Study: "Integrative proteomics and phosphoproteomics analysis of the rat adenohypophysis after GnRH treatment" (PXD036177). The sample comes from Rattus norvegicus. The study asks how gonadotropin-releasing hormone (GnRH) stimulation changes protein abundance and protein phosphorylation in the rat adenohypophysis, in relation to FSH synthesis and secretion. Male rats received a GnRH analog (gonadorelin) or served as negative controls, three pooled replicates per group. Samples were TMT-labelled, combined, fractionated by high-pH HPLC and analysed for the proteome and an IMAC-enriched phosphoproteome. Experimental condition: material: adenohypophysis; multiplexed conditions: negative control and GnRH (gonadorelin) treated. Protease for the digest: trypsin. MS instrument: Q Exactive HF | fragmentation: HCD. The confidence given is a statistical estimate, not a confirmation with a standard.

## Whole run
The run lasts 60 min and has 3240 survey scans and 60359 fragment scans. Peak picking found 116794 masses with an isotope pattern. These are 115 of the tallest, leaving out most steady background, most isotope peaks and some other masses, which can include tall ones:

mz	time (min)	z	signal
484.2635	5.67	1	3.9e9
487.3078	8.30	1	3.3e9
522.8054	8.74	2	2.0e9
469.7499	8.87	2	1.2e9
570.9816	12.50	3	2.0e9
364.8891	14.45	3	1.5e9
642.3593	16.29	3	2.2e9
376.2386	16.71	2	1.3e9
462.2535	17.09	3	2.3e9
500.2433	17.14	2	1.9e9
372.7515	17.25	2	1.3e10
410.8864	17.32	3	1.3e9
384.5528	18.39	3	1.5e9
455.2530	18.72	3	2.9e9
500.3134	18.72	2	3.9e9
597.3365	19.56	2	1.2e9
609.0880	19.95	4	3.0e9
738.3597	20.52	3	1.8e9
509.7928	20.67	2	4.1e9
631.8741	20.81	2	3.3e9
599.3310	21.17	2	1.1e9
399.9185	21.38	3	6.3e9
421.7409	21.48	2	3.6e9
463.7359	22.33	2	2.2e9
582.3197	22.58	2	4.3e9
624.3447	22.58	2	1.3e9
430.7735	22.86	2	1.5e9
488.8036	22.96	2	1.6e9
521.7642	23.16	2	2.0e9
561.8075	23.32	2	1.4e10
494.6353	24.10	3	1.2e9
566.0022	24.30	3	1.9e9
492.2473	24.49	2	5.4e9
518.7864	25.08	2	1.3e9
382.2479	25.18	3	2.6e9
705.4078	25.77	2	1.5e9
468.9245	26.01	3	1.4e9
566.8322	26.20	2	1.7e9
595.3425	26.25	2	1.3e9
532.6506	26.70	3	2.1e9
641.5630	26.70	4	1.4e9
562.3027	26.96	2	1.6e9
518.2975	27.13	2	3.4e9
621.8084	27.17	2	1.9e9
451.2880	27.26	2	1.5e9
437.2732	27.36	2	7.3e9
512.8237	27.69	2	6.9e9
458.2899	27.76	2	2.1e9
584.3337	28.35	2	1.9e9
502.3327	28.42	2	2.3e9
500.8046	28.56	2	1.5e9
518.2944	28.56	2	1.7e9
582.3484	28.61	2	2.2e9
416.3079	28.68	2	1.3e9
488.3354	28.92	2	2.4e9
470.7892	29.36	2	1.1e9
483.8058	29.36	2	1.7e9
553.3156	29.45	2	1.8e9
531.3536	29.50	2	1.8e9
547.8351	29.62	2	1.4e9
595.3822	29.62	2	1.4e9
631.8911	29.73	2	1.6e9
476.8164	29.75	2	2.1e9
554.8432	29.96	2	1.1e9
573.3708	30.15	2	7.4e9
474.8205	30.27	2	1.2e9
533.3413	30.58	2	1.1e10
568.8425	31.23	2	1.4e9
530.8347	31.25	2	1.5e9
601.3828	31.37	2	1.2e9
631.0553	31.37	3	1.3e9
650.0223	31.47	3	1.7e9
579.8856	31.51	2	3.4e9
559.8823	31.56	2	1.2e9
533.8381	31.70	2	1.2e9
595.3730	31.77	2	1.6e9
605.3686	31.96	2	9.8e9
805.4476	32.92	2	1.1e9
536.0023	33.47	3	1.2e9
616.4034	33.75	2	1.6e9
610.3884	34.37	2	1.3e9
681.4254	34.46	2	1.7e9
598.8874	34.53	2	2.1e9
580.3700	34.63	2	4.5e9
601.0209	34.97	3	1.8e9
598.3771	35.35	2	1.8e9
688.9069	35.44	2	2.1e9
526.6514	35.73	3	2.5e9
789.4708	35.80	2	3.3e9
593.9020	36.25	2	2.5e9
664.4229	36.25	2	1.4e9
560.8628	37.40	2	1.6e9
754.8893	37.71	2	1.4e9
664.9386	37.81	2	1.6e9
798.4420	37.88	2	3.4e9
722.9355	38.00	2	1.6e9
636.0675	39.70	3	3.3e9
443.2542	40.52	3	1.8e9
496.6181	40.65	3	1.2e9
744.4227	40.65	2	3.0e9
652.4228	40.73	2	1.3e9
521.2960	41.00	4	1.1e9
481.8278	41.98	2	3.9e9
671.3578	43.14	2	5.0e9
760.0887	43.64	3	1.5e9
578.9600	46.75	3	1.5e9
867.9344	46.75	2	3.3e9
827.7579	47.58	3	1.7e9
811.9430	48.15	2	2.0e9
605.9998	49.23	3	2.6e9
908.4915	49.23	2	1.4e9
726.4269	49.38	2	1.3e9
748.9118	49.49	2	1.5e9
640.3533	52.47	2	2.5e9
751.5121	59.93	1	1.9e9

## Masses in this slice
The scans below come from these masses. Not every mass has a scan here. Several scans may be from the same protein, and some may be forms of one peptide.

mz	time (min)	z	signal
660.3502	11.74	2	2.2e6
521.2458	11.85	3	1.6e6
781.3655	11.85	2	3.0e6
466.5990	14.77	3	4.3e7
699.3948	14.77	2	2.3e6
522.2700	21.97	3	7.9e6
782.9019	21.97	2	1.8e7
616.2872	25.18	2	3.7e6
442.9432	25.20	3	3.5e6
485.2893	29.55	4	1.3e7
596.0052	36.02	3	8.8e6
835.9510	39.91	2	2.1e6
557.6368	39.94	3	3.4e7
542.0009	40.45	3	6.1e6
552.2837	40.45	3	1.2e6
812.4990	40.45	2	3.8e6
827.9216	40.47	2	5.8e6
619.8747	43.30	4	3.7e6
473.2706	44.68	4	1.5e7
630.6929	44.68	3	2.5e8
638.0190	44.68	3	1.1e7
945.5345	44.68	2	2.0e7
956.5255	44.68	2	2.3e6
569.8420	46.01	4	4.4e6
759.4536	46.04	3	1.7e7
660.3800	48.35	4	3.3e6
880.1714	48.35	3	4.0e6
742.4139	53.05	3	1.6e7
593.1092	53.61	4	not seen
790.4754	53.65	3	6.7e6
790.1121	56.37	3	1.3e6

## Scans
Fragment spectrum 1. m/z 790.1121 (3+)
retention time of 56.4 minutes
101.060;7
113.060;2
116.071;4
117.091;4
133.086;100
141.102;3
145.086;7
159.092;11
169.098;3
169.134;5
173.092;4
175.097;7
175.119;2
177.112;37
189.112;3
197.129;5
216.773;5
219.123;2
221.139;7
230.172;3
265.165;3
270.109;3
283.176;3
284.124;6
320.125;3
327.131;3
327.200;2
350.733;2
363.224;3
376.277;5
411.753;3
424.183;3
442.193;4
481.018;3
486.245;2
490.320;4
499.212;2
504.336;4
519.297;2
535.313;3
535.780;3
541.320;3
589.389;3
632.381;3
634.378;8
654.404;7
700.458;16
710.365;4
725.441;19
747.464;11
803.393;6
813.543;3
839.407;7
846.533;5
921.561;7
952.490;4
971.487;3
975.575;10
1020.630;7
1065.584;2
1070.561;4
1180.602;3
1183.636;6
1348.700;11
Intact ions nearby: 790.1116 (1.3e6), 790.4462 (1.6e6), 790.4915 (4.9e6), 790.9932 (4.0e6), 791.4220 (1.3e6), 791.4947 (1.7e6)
Explained peaks:
  175.119 y1
  710.365 y5
  839.407 y6
  952.490 y7
  1065.584 y8
  1180.602 y9
  1348.700 y11
  541.320 b3
  654.404 b4
  725.441 b5
  921.561 b7
  1020.630 b8
  230.172 cleaved tag
Call: [TMT6plex]-DPVLAPVVPADLLEYC[Carbamidomethyl]LVR, 99%

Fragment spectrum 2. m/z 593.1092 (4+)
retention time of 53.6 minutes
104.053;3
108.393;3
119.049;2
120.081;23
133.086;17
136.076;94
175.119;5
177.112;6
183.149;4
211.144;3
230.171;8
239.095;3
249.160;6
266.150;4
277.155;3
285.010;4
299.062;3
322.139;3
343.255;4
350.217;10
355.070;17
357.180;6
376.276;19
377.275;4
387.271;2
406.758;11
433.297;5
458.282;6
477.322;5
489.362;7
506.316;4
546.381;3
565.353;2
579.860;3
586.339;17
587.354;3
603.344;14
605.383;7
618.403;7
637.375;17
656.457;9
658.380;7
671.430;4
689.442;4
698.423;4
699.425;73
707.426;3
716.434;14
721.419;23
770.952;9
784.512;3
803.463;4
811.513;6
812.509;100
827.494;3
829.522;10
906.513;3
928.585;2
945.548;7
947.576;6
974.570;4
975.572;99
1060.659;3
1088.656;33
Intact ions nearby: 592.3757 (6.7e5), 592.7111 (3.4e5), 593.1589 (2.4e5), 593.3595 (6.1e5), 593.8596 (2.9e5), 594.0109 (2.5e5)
Explained peaks:
  175.119 y1
  387.271 y3
  603.344 y5
  716.434 y6
  928.585 y8
  579.860 b6++
  637.375 b7++
  721.419 b9++
  770.952 b10++
  827.494 b11++
  698.423 y6-H2O
  230.171 cleaved tag
Call: [TMT6plex]-SLLK[TMT6plex]EEDPAVLISEVLR, 90%

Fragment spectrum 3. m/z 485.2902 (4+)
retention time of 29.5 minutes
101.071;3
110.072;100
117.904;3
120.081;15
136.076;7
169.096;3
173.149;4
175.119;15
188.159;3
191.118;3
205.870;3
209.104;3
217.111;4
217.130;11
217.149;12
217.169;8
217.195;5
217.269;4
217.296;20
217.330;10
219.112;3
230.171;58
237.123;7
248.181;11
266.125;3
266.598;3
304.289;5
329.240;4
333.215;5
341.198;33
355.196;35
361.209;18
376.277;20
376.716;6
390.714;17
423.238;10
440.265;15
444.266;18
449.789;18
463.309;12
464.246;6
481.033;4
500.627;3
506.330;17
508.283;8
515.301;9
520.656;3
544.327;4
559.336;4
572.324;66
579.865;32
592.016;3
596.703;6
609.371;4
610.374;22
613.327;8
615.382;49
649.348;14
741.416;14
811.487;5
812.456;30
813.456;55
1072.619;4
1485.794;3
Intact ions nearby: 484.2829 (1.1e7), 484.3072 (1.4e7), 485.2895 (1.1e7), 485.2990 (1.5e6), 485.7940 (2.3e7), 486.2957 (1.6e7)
Explained peaks:
  175.119 y1
  440.265 y4
  449.789 y6++
  506.330 y7++
  579.865 y8++
  615.382 y9++
  329.240 b1
  444.266 b2
  515.301 b3
  572.324 b4
  355.196 b5++
  390.714 b6++
  464.246 b7++
  423.238 y4-NH3
  544.327 a4
  481.033 p-NH3++++
  169.096 internal PA
  191.118 internal AF-CO
  209.104 internal HA
  219.112 internal AF
  266.125 internal AGH
  110.072 imm H
  120.081 imm F
  230.171 cleaved tag
Call: [TMT6plex]-VDAGHAFLTK[TMT6plex]PPAR, 99%

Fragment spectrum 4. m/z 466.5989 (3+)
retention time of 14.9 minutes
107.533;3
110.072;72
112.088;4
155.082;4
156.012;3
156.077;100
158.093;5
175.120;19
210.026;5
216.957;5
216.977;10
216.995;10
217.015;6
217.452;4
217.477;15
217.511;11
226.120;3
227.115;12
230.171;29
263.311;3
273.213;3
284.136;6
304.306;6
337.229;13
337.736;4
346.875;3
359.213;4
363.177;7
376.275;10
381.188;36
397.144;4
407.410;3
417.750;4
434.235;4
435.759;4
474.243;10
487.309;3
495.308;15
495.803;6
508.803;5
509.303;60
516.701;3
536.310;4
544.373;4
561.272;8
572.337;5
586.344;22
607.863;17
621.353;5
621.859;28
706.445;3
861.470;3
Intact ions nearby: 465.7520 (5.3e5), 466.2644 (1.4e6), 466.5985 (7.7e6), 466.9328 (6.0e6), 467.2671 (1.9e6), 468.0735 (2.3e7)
Explained peaks:
  156.077 y1
  227.115 y2
  284.136 y3
  381.188 y4
  359.213 b1
  474.243 b2
  561.272 b3
  509.303 b5++
  586.344 b7++
  621.859 b8++
  363.177 y4-H2O
  155.082 internal PG
  226.120 internal PGA
  110.072 imm H
  230.171 cleaved tag
Call: [TMT6plex]-EDSVK[TMT6plex]PGAH, 99%

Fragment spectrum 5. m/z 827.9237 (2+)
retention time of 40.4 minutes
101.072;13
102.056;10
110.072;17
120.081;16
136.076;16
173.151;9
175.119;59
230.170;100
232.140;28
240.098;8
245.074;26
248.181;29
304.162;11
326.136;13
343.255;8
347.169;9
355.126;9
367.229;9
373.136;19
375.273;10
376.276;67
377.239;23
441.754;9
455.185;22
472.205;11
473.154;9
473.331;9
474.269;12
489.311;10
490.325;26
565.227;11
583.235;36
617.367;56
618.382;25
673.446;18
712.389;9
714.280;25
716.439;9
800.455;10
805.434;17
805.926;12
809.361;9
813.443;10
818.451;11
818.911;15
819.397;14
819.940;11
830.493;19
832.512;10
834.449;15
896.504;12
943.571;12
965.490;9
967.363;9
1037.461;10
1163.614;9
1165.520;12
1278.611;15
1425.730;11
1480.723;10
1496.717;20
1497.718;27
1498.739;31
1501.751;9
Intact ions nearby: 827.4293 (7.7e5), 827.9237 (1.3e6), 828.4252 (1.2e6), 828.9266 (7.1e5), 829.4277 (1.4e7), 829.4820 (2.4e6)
Explained peaks:
  175.119 y1
  304.162 y2
  474.269 y4
  1037.461 y9
  1165.520 y10
  1278.611 y11
  377.239 b1
  490.325 b2
  618.382 b3
  834.449 b5
  965.490 b6
  1480.723 b11
  818.911 p-H2O++
  101.072 imm Q
  102.056 imm E
  120.081 imm F
  230.170 cleaved tag
Call: [TMT6plex]-FIQSEMSEAVER, 99%

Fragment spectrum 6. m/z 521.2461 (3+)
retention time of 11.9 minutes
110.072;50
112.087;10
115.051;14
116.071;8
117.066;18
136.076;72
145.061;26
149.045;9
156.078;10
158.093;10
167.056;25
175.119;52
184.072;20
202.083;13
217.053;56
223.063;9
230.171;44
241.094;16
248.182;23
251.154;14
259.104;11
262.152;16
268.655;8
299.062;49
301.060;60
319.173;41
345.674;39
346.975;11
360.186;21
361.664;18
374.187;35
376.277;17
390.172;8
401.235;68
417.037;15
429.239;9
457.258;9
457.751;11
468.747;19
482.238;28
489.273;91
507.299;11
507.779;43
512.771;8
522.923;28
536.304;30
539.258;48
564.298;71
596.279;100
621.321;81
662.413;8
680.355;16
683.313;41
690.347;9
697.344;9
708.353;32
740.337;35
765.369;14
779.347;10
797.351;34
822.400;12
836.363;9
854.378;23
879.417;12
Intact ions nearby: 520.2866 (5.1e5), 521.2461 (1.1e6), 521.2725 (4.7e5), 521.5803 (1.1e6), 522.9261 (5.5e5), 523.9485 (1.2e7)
Explained peaks:
  175.119 y1
  262.152 y2
  319.173 y3
  482.238 y4
  539.258 y5
  596.279 y6
  683.313 y7
  740.337 y8
  797.351 y9
  854.378 y10
  401.235 b3
  564.298 b4
  621.321 b5
  708.353 b6
  765.369 b7
  822.400 b8
  879.417 b9
  158.093 y1-NH3
  361.664 y8-H2O++
  779.347 y9-H2O
  390.172 y9-H2O++
  836.363 y10-H2O
  690.347 b6-H2O
  536.304 a4
  680.355 a6
  115.051 internal GG
  117.066 internal GS-CO
  145.061 internal GS
  184.072 internal GSG-H2O
  202.083 internal GSG
  259.104 internal GSGG
  112.087 imm R-NH3
  136.076 imm Y
  230.171 cleaved tag
Call: [TMT6plex]-GGGYGSGGGSGGYGSR, 99%

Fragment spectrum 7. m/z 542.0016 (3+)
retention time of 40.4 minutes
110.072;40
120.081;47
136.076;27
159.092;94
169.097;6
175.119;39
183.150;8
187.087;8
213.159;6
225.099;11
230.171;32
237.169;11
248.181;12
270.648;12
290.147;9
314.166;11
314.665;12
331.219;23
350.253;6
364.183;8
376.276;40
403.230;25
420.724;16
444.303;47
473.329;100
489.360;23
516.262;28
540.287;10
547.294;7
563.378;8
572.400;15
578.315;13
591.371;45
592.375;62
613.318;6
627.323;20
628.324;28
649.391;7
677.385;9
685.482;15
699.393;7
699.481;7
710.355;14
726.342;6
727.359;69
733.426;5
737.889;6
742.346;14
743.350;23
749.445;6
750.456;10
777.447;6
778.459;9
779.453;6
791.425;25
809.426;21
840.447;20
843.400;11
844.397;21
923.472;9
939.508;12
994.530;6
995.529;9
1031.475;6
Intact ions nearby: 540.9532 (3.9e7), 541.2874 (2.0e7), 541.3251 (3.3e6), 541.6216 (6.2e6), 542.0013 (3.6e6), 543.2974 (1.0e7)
Explained peaks:
  376.276 y1
  473.329 y2
  237.169 y2++
  572.400 y3
  685.482 y4
  516.262 b3
  613.318 b4
  727.359 b5
  840.447 b6
  939.508 b7
  230.171 cleaved tag
Call: [TMT6plex]-GNDPNIVIVPK[TMT6plex], 99%
Another precursor seems to contribute: [TMT6plex]-TIFWTDSHLDR/3 at m/z 540.62, with y1 175.119, y2 290.147, y3 403.230, b2 444.303, y4 540.287, b3 591.371, y5 627.323, y6 742.346, b4 777.447, y7 843.400

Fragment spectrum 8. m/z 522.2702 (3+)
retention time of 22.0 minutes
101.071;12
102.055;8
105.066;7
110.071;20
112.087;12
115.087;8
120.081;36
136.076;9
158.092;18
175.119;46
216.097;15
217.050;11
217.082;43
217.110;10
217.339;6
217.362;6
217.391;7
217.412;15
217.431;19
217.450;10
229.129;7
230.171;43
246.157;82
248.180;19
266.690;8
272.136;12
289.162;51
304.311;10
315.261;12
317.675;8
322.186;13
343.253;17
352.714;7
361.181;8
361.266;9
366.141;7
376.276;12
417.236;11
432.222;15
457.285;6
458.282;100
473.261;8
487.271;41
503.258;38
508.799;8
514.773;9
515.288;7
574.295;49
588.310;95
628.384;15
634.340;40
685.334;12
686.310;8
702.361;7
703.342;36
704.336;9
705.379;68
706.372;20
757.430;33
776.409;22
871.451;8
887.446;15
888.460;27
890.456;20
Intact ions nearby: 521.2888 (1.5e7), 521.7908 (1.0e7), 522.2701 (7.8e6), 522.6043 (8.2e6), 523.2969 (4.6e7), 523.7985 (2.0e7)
Explained peaks:
  175.119 y1
  246.157 y2
  361.181 y3
  432.222 y4
  503.258 y5
  574.295 y6
  702.361 y7
  487.271 b2
  634.340 b3
  705.379 b4
  776.409 b5
  158.092 y1-NH3
  229.129 y2-NH3
  685.334 y7-NH3
  101.071 imm Q
  102.055 imm E
  112.087 imm R-NH3
  120.081 imm F
  230.171 cleaved tag
Call: [TMT6plex]-QEFAASQAAADAR, 99%

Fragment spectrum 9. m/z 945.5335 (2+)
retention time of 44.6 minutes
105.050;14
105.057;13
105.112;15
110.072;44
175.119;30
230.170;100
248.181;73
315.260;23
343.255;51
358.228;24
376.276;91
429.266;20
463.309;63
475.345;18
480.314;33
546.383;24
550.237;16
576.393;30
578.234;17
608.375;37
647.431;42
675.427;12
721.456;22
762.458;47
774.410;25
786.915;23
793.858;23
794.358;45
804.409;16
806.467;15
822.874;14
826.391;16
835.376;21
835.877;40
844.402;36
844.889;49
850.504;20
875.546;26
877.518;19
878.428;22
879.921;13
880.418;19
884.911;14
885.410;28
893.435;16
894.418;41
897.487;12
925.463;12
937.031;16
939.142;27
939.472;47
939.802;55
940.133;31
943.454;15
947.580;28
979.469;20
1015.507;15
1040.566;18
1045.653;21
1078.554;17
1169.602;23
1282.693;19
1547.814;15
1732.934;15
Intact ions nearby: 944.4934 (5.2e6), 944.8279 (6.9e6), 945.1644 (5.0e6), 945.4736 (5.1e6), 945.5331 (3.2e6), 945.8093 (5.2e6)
Explained peaks:
  376.276 y1
  475.345 y2
  546.383 y3
  675.427 y4
  806.467 y5
  1040.566 y7
  1169.602 y8
  1282.693 y9
  1547.814 y11
  774.410 y11++
  343.255 b1
  480.314 b2
  608.375 b3
  721.456 b4
  850.504 b5
  315.260 a1
  937.031 p-NH3++
  110.072 imm H
  230.170 cleaved tag
Call: [TMT6plex]-IHQIEYAMEAVK[TMT6plex], 99%

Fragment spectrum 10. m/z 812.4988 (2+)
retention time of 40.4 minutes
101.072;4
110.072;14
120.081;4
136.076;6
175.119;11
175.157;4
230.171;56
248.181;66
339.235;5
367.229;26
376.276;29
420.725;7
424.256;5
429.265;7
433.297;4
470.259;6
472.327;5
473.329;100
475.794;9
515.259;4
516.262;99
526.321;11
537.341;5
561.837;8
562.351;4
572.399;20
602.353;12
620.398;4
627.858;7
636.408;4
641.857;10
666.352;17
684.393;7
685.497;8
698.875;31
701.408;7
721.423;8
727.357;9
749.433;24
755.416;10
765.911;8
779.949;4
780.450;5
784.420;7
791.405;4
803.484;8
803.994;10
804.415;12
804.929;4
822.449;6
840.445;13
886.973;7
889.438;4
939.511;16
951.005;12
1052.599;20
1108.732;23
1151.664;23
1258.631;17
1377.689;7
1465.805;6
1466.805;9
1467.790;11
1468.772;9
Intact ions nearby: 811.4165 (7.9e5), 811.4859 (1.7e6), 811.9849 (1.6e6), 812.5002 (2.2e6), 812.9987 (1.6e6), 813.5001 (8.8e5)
Same neutral mass as scan 7, at another charge and at about the same time. Shared peaks include that scan's b3, b5, b6, b7, y1, y2 and y3.
Explained peaks:
  376.276 y1
  473.329 y2
  572.399 y3
  1108.732 y8
  516.262 b3
  727.357 b5
  840.445 b6
  939.511 b7
  1052.599 b8
  1151.664 b9
  803.484 p-H2O++
  424.256 internal PNIV
  537.341 internal PNIVI
  636.408 internal PNIVIV
  230.171 cleaved tag
Call: [TMT6plex]-GNDPNIVIVPK[TMT6plex], 99%

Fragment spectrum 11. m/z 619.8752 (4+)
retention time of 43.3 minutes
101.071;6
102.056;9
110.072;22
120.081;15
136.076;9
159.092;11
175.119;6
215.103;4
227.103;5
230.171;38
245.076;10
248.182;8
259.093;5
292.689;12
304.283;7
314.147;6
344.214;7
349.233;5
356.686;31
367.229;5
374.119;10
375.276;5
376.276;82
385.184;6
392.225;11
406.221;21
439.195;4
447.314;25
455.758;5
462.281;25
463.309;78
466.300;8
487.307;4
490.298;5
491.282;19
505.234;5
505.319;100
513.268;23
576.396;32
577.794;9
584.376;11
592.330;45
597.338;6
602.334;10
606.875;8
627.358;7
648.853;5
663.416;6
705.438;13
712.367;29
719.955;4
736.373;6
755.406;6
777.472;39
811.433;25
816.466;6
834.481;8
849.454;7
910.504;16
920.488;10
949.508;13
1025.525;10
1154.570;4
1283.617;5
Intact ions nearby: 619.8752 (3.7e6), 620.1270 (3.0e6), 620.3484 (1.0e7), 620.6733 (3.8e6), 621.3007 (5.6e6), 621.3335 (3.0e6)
Explained peaks:
  376.276 y1
  447.314 y2
  584.376 y3
  292.689 y3++
  349.233 y4++
  462.281 y6++
  606.875 b7++
  663.416 b8++
  719.955 b9++
  777.472 b10++
  102.056 imm E
  110.072 imm H
  230.171 cleaved tag
Call: [TMT6plex]-DLK[TMT6plex]PSNVLLDPELHAK[TMT6plex], 99%
Another precursor seems to contribute: [TMT6plex]-HVMDVVDEELSK[TMT6plex]/3 at m/z 620.34, with y2 463.309, b2 466.300, y3 576.396, b3 597.338, y4 705.438, b4 712.367, b5 811.433, y5 834.481, b6 910.504, y6 949.508, b8 1154.570, b9 1283.617

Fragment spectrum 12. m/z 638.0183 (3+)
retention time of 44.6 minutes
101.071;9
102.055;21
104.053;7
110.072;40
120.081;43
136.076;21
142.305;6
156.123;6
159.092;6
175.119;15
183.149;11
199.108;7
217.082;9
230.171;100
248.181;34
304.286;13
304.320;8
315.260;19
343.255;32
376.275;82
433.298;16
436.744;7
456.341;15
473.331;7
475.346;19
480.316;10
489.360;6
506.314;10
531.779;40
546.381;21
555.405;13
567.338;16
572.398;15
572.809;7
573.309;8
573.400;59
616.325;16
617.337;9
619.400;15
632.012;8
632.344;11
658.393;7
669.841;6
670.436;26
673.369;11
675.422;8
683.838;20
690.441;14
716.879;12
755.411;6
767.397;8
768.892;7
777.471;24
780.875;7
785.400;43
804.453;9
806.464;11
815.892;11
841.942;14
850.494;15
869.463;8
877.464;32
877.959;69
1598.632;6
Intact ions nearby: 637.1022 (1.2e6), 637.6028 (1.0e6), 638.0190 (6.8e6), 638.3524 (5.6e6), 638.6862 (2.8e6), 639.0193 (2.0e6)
Compared with scan 9, this peptide measures about 21.98 Da heavier. Recurring here: scan 9's b1, b2, y1, y2, y3, y4 and y5. Moved by the same mass, divided by the ion's charge: that scan's y11++ to 785.400.
Explained peaks:
  376.275 y1
  475.346 y2
  546.381 y3
  675.422 y4
  806.464 y5
  716.879 y10++
  785.400 y11++
  343.255 b1
  480.316 b2
  436.744 b5++
  683.838 b9++
  768.892 b11++
  658.393 y4-NH3
  315.260 a1
  632.012 p-H2O+++
  632.344 p-NH3+++
  101.071 imm Q
  102.055 imm E
  104.053 imm M
  110.072 imm H
  136.076 imm Y
  230.171 cleaved tag
Call: [TMT6plex]-IHQIEYAMEAVK[TMT6plex] + a sodium ion in place of a proton (+21.982 Da) (site open), 90%

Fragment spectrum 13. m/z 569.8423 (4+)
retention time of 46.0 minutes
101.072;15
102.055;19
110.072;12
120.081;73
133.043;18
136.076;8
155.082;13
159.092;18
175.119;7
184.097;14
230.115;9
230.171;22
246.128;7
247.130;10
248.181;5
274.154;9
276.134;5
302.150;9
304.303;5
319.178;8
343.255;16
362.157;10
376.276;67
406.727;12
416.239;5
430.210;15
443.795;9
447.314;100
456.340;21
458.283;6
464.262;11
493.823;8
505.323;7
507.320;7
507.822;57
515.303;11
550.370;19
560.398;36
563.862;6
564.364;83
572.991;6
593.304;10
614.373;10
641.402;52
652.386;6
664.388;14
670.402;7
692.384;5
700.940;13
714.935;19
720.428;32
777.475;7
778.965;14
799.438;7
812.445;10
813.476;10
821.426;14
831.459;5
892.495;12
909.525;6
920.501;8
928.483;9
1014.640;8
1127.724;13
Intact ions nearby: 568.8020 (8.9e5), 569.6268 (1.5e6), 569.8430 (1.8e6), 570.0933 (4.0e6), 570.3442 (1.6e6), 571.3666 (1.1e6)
Explained peaks:
  376.276 y1
  447.314 y2
  560.398 y3
  720.428 y4
  443.795 b4++
  1014.640 b5
  507.822 b5++
  1127.724 b6
  564.364 b6++
  641.402 b8++
  714.935 b9++
  778.965 b10++
  831.459 y5-NH3
  155.082 internal PG
  276.134 internal FQ
  302.150 internal PGF
  430.210 internal PGFQ
  101.072 imm Q
  102.055 imm E
  120.081 imm F
  133.043 imm C(cam)
  230.171 cleaved tag
Call: [TMT6plex]-K[TMT6plex]GLEQIPGFQC[Carbamidomethyl]LAK[TMT6plex], 99%

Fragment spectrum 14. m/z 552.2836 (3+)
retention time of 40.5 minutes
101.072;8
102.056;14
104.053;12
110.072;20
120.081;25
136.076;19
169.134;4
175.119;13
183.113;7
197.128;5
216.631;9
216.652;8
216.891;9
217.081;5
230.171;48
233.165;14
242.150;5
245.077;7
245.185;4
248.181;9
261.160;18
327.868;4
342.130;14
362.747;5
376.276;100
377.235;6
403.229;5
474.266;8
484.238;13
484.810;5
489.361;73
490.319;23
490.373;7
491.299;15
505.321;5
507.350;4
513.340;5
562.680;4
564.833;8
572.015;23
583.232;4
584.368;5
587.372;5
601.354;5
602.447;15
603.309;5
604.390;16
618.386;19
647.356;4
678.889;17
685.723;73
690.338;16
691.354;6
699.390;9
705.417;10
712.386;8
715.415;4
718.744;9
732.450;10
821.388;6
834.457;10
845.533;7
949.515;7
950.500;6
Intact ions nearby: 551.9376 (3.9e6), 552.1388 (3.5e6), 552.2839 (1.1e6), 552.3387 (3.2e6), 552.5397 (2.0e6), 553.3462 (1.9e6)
Same neutral mass as scan 5, in a different charge state and at about the same time. Recurring here: scan 5's b1, b2, b3, b5, y1 and y4.
Explained peaks:
  175.119 y1
  403.229 y3
  474.266 y4
  603.309 y5
  690.338 y6
  821.388 y7
  377.235 b1
  490.319 b2
  618.386 b3
  705.417 b4
  834.457 b5
  601.354 b3-NH3
  101.072 imm Q
  102.056 imm E
  104.053 imm M
  120.081 imm F
  230.171 cleaved tag
Call: [TMT6plex]-FIQSEMSEAVER, 99%

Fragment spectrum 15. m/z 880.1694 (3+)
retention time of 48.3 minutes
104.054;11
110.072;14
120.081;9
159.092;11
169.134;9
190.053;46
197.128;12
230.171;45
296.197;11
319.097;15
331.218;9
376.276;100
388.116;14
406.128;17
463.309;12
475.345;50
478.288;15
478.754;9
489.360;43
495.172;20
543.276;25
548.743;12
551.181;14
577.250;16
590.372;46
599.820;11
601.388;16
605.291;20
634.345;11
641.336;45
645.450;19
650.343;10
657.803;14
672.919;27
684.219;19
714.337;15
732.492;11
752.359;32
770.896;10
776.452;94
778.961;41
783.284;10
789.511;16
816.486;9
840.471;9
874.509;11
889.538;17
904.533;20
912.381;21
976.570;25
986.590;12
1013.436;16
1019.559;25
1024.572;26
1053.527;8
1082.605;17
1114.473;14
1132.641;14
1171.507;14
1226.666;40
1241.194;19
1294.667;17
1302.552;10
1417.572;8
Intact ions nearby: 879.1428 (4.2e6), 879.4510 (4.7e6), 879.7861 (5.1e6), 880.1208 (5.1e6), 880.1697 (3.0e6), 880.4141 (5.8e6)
Explained peaks:
  376.276 y1
  463.309 y2
  840.471 y5
  1082.605 y7
  1294.667 y9
  1024.572 y14++
  331.218 b1
  478.288 b2
  672.919 b8++
  778.961 b10++
  120.081 imm F
  230.171 cleaved tag
Call: [TMT6plex]-TFLPELGK[TMT6plex]PDIEFTESK[TMT6plex], 99%

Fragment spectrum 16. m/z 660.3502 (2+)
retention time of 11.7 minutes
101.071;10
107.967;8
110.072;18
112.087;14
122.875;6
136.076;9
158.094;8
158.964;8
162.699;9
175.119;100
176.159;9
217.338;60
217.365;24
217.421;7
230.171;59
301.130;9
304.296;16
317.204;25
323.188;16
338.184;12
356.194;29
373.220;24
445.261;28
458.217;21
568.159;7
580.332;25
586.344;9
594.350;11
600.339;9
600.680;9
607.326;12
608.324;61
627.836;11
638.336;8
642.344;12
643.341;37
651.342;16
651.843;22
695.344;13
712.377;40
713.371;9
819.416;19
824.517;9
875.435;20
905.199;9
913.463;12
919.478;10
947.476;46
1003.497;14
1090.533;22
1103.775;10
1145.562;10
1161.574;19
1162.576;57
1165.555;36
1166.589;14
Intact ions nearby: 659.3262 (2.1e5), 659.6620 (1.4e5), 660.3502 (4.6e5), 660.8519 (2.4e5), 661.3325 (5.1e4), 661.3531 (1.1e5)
Explained peaks:
  175.119 y1
  373.220 y3
  712.377 y6
  875.435 y7
  1003.497 y8
  317.204 b1
  445.261 b2
  608.324 b3
  819.416 b5
  947.476 b6
  158.094 y1-NH3
  356.194 y3-NH3
  695.344 y6-NH3
  580.332 a3
  919.478 a6
  651.342 p-H2O++
  651.843 p-NH3++
  101.071 imm Q
  112.087 imm R-NH3
  136.076 imm Y
  230.171 cleaved tag
Call: [TMT6plex]-SQYPNQPTR, 99%

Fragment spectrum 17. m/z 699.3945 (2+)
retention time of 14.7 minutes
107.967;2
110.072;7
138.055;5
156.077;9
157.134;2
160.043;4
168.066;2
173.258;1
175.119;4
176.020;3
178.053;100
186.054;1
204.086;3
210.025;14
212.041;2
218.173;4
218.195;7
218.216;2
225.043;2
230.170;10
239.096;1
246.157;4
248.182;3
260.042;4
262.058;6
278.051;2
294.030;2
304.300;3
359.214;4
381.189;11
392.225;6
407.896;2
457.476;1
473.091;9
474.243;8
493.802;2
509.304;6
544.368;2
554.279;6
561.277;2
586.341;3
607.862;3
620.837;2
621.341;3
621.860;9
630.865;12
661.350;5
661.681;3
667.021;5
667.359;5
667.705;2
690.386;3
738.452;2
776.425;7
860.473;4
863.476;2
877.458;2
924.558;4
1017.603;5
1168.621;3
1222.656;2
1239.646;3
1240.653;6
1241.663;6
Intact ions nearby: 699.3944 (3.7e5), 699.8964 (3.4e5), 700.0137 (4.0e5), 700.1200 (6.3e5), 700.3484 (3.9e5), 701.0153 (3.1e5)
The same neutral mass as scan 4, in a different charge state and at about the same time. Recurring here: that scan's b1, b2, b3, b5++, b7++, b8++, y1 and y4.
Explained peaks:
  156.077 y1
  381.189 y4
  738.452 y5
  924.558 y7
  359.214 b1
  474.243 b2
  561.277 b3
  1017.603 b5
  509.304 b5++
  586.341 b7++
  621.860 b8++
  690.386 p-H2O++
  110.072 imm H
  230.170 cleaved tag
Call: [TMT6plex]-EDSVK[TMT6plex]PGAH, 99%

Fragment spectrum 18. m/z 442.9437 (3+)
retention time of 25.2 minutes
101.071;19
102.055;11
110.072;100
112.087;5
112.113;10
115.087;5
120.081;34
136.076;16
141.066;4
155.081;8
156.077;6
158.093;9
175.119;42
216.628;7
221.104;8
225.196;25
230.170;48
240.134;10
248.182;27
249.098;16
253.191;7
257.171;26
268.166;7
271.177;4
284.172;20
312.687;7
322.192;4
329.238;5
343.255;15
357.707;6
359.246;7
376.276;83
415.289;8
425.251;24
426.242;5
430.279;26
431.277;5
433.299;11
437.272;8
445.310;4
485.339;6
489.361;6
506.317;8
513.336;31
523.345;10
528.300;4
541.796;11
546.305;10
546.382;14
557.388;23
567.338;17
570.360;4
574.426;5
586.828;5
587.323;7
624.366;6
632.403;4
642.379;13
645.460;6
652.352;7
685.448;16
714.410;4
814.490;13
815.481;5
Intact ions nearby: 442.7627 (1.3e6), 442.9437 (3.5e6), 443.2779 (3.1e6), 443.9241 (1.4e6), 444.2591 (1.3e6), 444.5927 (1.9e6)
Explained peaks:
  376.276 y1
  513.336 y2
  257.171 y2++
  642.379 y3
  343.255 b1
  557.388 b3
  685.448 b4
  814.490 b5
  359.246 y1-NH3
  624.366 y3-H2O
  312.687 y3-H2O++
  437.272 p-NH3+++
  101.071 imm Q
  102.055 imm E
  110.072 imm H
  230.170 cleaved tag
Call: [TMT6plex]-LTLQEHK[TMT6plex], 95%

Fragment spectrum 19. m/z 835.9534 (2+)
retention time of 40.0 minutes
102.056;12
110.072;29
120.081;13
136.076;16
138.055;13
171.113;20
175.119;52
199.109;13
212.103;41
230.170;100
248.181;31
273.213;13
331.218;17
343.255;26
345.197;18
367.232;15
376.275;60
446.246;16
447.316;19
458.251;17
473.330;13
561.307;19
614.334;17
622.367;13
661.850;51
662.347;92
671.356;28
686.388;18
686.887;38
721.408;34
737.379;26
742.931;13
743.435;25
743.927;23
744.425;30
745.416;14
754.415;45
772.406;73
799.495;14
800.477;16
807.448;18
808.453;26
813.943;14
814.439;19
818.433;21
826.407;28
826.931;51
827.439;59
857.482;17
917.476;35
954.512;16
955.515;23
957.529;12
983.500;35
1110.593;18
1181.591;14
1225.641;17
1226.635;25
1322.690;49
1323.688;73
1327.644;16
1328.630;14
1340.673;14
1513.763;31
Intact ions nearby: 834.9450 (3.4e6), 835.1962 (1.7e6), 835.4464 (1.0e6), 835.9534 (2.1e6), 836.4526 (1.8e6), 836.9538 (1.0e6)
Explained peaks:
  175.119 y1
  754.415 y6
  1110.593 y9
  1340.673 y11
  331.218 b1
  561.307 b3
  917.476 b6
  1322.690 y11-H2O
  661.850 y11-H2O++
  826.931 p-H2O++
  827.439 p-NH3++
  102.056 imm E
  110.072 imm H
  230.170 cleaved tag
  1323.688 y11-H2O 13C
Call: [TMT6plex]-TTELQDELSHLR, 90%

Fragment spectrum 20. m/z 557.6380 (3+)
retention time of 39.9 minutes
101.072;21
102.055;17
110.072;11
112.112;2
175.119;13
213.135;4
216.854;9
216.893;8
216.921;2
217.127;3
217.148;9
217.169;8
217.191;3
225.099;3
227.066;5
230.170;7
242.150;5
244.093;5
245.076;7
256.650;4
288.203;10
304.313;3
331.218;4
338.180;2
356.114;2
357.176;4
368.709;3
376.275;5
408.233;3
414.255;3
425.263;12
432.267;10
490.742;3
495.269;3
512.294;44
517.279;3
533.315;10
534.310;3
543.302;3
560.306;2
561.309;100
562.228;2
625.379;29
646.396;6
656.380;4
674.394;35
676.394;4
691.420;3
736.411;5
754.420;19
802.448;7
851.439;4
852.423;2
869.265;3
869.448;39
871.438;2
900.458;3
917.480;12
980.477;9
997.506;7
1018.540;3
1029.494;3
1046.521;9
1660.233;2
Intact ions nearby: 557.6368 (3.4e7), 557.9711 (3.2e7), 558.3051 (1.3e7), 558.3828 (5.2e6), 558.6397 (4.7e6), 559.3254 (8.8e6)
The same neutral mass as scan 19, in a different charge state and at about the same time. Shared peaks include that scan's b1, b3, b6, y1 and y6.
Explained peaks:
  175.119 y1
  288.203 y2
  425.263 y3
  213.135 y3++
  512.294 y4
  256.650 y4++
  625.379 y5
  754.420 y6
  869.448 y7
  997.506 y8
  331.218 b1
  432.267 b2
  561.309 b3
  674.394 b4
  802.448 b5
  917.480 b6
  1046.521 b7
  408.233 y3-NH3
  495.269 y4-NH3
  736.411 y6-H2O
  368.709 y6-H2O++
  851.439 y7-H2O
  852.423 y7-NH3
  980.477 y8-NH3
  490.742 y8-NH3++
  414.255 b2-H2O
  543.302 b3-H2O
  656.380 b4-H2O
  900.458 b6-NH3
  1029.494 b7-NH3
  533.315 a3
  646.396 a4
  225.099 internal SH
  227.066 internal DE-H2O
  242.150 internal LQ
  244.093 internal QD
  245.076 internal DE
  338.180 internal LSH
  357.176 internal LQD
  101.072 imm Q
  102.055 imm E
  110.072 imm H
  230.170 cleaved tag
Call: [TMT6plex]-TTELQDELSHLR, 99%

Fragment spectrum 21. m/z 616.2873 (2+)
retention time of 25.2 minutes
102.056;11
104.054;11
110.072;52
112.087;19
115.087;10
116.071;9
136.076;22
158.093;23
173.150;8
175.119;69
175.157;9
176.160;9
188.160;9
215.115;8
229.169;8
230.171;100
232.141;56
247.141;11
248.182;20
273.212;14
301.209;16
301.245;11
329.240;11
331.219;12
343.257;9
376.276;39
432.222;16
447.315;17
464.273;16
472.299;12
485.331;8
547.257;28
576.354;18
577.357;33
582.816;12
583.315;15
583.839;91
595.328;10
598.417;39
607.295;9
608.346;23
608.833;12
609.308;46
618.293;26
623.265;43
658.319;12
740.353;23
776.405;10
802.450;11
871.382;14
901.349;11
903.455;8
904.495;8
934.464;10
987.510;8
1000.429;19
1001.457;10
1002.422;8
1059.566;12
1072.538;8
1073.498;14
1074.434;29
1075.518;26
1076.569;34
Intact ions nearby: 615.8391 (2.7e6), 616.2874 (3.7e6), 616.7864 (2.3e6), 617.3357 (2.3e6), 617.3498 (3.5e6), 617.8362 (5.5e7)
Explained peaks:
  175.119 y1
  232.141 y2
  623.265 y5
  901.349 y7
  331.219 b1
  609.308 b3
  740.353 b4
  871.382 b5
  1000.429 b6
  158.093 y1-NH3
  215.115 y2-NH3
  102.056 imm E
  104.054 imm M
  112.087 imm R-NH3
  136.076 imm Y
  230.171 cleaved tag
Call: [TMT6plex]-TYDMMEGR, 99%

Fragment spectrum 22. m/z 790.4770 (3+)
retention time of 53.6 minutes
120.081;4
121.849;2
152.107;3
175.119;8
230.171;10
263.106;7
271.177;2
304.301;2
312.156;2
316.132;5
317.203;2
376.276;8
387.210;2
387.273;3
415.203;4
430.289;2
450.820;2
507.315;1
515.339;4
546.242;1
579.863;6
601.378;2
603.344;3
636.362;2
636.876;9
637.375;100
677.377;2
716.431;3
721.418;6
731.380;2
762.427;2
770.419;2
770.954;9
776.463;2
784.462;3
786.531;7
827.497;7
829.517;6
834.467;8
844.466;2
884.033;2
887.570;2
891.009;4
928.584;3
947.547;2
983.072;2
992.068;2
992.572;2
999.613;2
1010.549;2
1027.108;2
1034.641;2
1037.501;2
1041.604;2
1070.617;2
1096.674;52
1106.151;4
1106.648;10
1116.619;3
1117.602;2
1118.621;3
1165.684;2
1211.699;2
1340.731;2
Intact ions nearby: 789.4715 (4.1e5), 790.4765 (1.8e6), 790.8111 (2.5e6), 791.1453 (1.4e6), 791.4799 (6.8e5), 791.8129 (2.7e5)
Same neutral mass as scan 2, at another charge and at about the same time. Recurring here: scan 2's b9++, b10++, b11++, y1, y3, y5, y6 and y8.
Explained peaks:
  175.119 y1
  387.273 y3
  603.344 y5
  716.431 y6
  829.517 y7
  928.584 y8
  999.613 y9
  1096.674 y10
  1211.699 y11
  1340.731 y12
  1027.108 y16++
  317.203 b1
  430.289 b2
  450.820 b4++
  515.339 b5++
  579.863 b6++
  637.375 b7++
  721.418 b9++
  770.954 b10++
  827.497 b11++
  884.033 b12++
  992.068 b14++
  1041.604 b15++
  271.177 y2-NH3
  677.377 b8-NH3++
  983.072 b14-H2O++
  784.462 p-H2O+++
  731.380 internal K[TMT6plex]EED
  230.171 cleaved tag
  992.572 b14++ 13C
Call: [TMT6plex]-SLLK[TMT6plex]EEDPAVLISEVLR, 99%

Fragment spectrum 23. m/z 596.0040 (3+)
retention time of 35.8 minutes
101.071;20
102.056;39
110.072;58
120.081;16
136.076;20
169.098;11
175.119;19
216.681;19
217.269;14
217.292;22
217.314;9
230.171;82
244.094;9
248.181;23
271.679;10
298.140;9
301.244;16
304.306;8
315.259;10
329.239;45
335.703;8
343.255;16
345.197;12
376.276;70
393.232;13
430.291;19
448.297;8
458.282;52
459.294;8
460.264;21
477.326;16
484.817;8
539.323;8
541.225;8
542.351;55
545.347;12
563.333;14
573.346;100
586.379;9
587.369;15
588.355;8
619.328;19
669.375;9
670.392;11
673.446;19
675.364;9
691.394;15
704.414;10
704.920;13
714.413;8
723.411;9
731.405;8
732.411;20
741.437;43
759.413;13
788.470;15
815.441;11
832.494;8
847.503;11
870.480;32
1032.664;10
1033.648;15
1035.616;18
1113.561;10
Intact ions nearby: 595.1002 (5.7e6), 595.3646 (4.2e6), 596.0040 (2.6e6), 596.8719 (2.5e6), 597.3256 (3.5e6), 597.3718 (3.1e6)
Explained peaks:
  376.276 y1
  477.326 y2
  673.446 y4
  788.470 y5
  714.413 y11++
  460.264 b2
  573.346 b3
  670.392 b4
  741.437 b5
  870.480 b6
  1113.561 b8
  542.351 y3-H2O
  271.679 y3-H2O++
  723.411 b5-H2O
  545.347 a3
  298.140 internal PAE
  541.225 internal PAEQD
  101.071 imm Q
  102.056 imm E
  230.171 cleaved tag
Call: [TMT6plex]-ETLPAEQDLT[Dehydrated]TK[TMT6plex], 85% or something unlisted, 15%

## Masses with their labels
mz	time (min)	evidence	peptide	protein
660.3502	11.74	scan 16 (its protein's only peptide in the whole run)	[TMT6plex]-SQYPNQPTR	Nr2f2 (rests on one peptide)
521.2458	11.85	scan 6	[TMT6plex]-GGGYGSGGGSGGYGSR	Hnrnpa3
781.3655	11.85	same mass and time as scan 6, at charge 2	[TMT6plex]-GGGYGSGGGSGGYGSR	Hnrnpa3
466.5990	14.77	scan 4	[TMT6plex]-EDSVK[TMT6plex]PGAH	Hnrnpa3
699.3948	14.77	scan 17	[TMT6plex]-EDSVK[TMT6plex]PGAH	Hnrnpa3
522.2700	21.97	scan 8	[TMT6plex]-QEFAASQAAADAR	Pam16
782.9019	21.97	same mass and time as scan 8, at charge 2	[TMT6plex]-QEFAASQAAADAR	Pam16
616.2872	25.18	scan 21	[TMT6plex]-TYDMMEGR	Ncor2
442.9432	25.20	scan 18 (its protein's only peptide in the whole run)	[TMT6plex]-LTLQEHK[TMT6plex]	Mul1 (rests on one peptide)
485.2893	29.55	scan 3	[TMT6plex]-VDAGHAFLTK[TMT6plex]PPAR	Ncor2
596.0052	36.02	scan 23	[TMT6plex]-ETLPAEQDLT[Dehydrated]TK[TMT6plex]	Psma1
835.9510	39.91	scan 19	[TMT6plex]-TTELQDELSHLR	Mtfr1l
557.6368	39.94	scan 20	[TMT6plex]-TTELQDELSHLR	Mtfr1l
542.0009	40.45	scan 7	[TMT6plex]-GNDPNIVIVPK[TMT6plex]	Prrc2b
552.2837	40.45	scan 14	[TMT6plex]-FIQSEMSEAVER	Prrc2b
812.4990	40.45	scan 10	[TMT6plex]-GNDPNIVIVPK[TMT6plex]	Prrc2b
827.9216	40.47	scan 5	[TMT6plex]-FIQSEMSEAVER	Prrc2b
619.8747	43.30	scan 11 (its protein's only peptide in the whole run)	[TMT6plex]-DLK[TMT6plex]PSNVLLDPELHAK[TMT6plex]	Ripk3 (rests on one peptide)
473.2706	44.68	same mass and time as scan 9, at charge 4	[TMT6plex]-IHQIEYAMEAVK[TMT6plex]	Psma1
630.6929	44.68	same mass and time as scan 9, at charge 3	[TMT6plex]-IHQIEYAMEAVK[TMT6plex]	Psma1
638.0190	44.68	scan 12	[TMT6plex]-IHQIEYAMEAVK[TMT6plex] plus a sodium ion in place of a proton (+21.982 Da), site not determined	Psma1
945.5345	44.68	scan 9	[TMT6plex]-IHQIEYAMEAVK[TMT6plex]	Psma1
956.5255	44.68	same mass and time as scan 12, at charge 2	[TMT6plex]-IHQIEYAMEAVK[TMT6plex], carrying a sodium ion in place of a proton (+21.982 Da) at an undetermined site	Psma1
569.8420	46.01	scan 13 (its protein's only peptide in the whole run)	[TMT6plex]-K[TMT6plex]GLEQIPGFQC[Carbamidomethyl]LAK[TMT6plex]	Rbbp9 (rests on one peptide)
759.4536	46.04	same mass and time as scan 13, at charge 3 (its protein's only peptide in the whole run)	[TMT6plex]-K[TMT6plex]GLEQIPGFQC[Carbamidomethyl]LAK[TMT6plex]	Rbbp9 (rests on one peptide)
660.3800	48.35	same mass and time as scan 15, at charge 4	[TMT6plex]-TFLPELGK[TMT6plex]PDIEFTESK[TMT6plex]	Ncor2
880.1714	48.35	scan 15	[TMT6plex]-TFLPELGK[TMT6plex]PDIEFTESK[TMT6plex]	Ncor2
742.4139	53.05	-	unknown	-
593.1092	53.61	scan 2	[TMT6plex]-SLLK[TMT6plex]EEDPAVLISEVLR	Mtfr1l
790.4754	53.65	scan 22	[TMT6plex]-SLLK[TMT6plex]EEDPAVLISEVLR	Mtfr1l
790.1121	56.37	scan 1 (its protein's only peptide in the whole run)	[TMT6plex]-DPVLAPVVPADLLEYC[Carbamidomethyl]LVR	Urb1 (rests on one peptide)

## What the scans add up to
- Scans 2, 19, 20 and 22: 2 peptides of Mitochondrial fission regulator 1-like (Mtfr1l, Q5XII9). These scans cover residues 125-136 and 258-274 of its 289 residues.
- Scans 3, 15 and 21: 3 peptides of Nuclear receptor co-repressor 2 (Ncor2, A0A0G2JU91). These scans cover residues 90-106, 1319-1326 and 1948-1961 of its 2546 residues.
- Scans 4, 6 and 17: 2 peptides of Heterogeneous nuclear ribonucleoprotein A3 (Hnrnpa3, Q6URK4). These scans cover residues 114-122 and 362-377 of its 379 residues.
- Scans 5, 7, 10 and 14: 2 peptides of Proline-rich coiled-coil 2B (Prrc2b, D3ZZ51). These scans cover residues 72-82 and 493-504 of its 2240 residues.
- Scans 9, 12 and 23: 2 peptides of Proteasome subunit alpha type-1 (Psma1, P18420). These scans cover residues 19-30 and 197-208 of its 263 residues.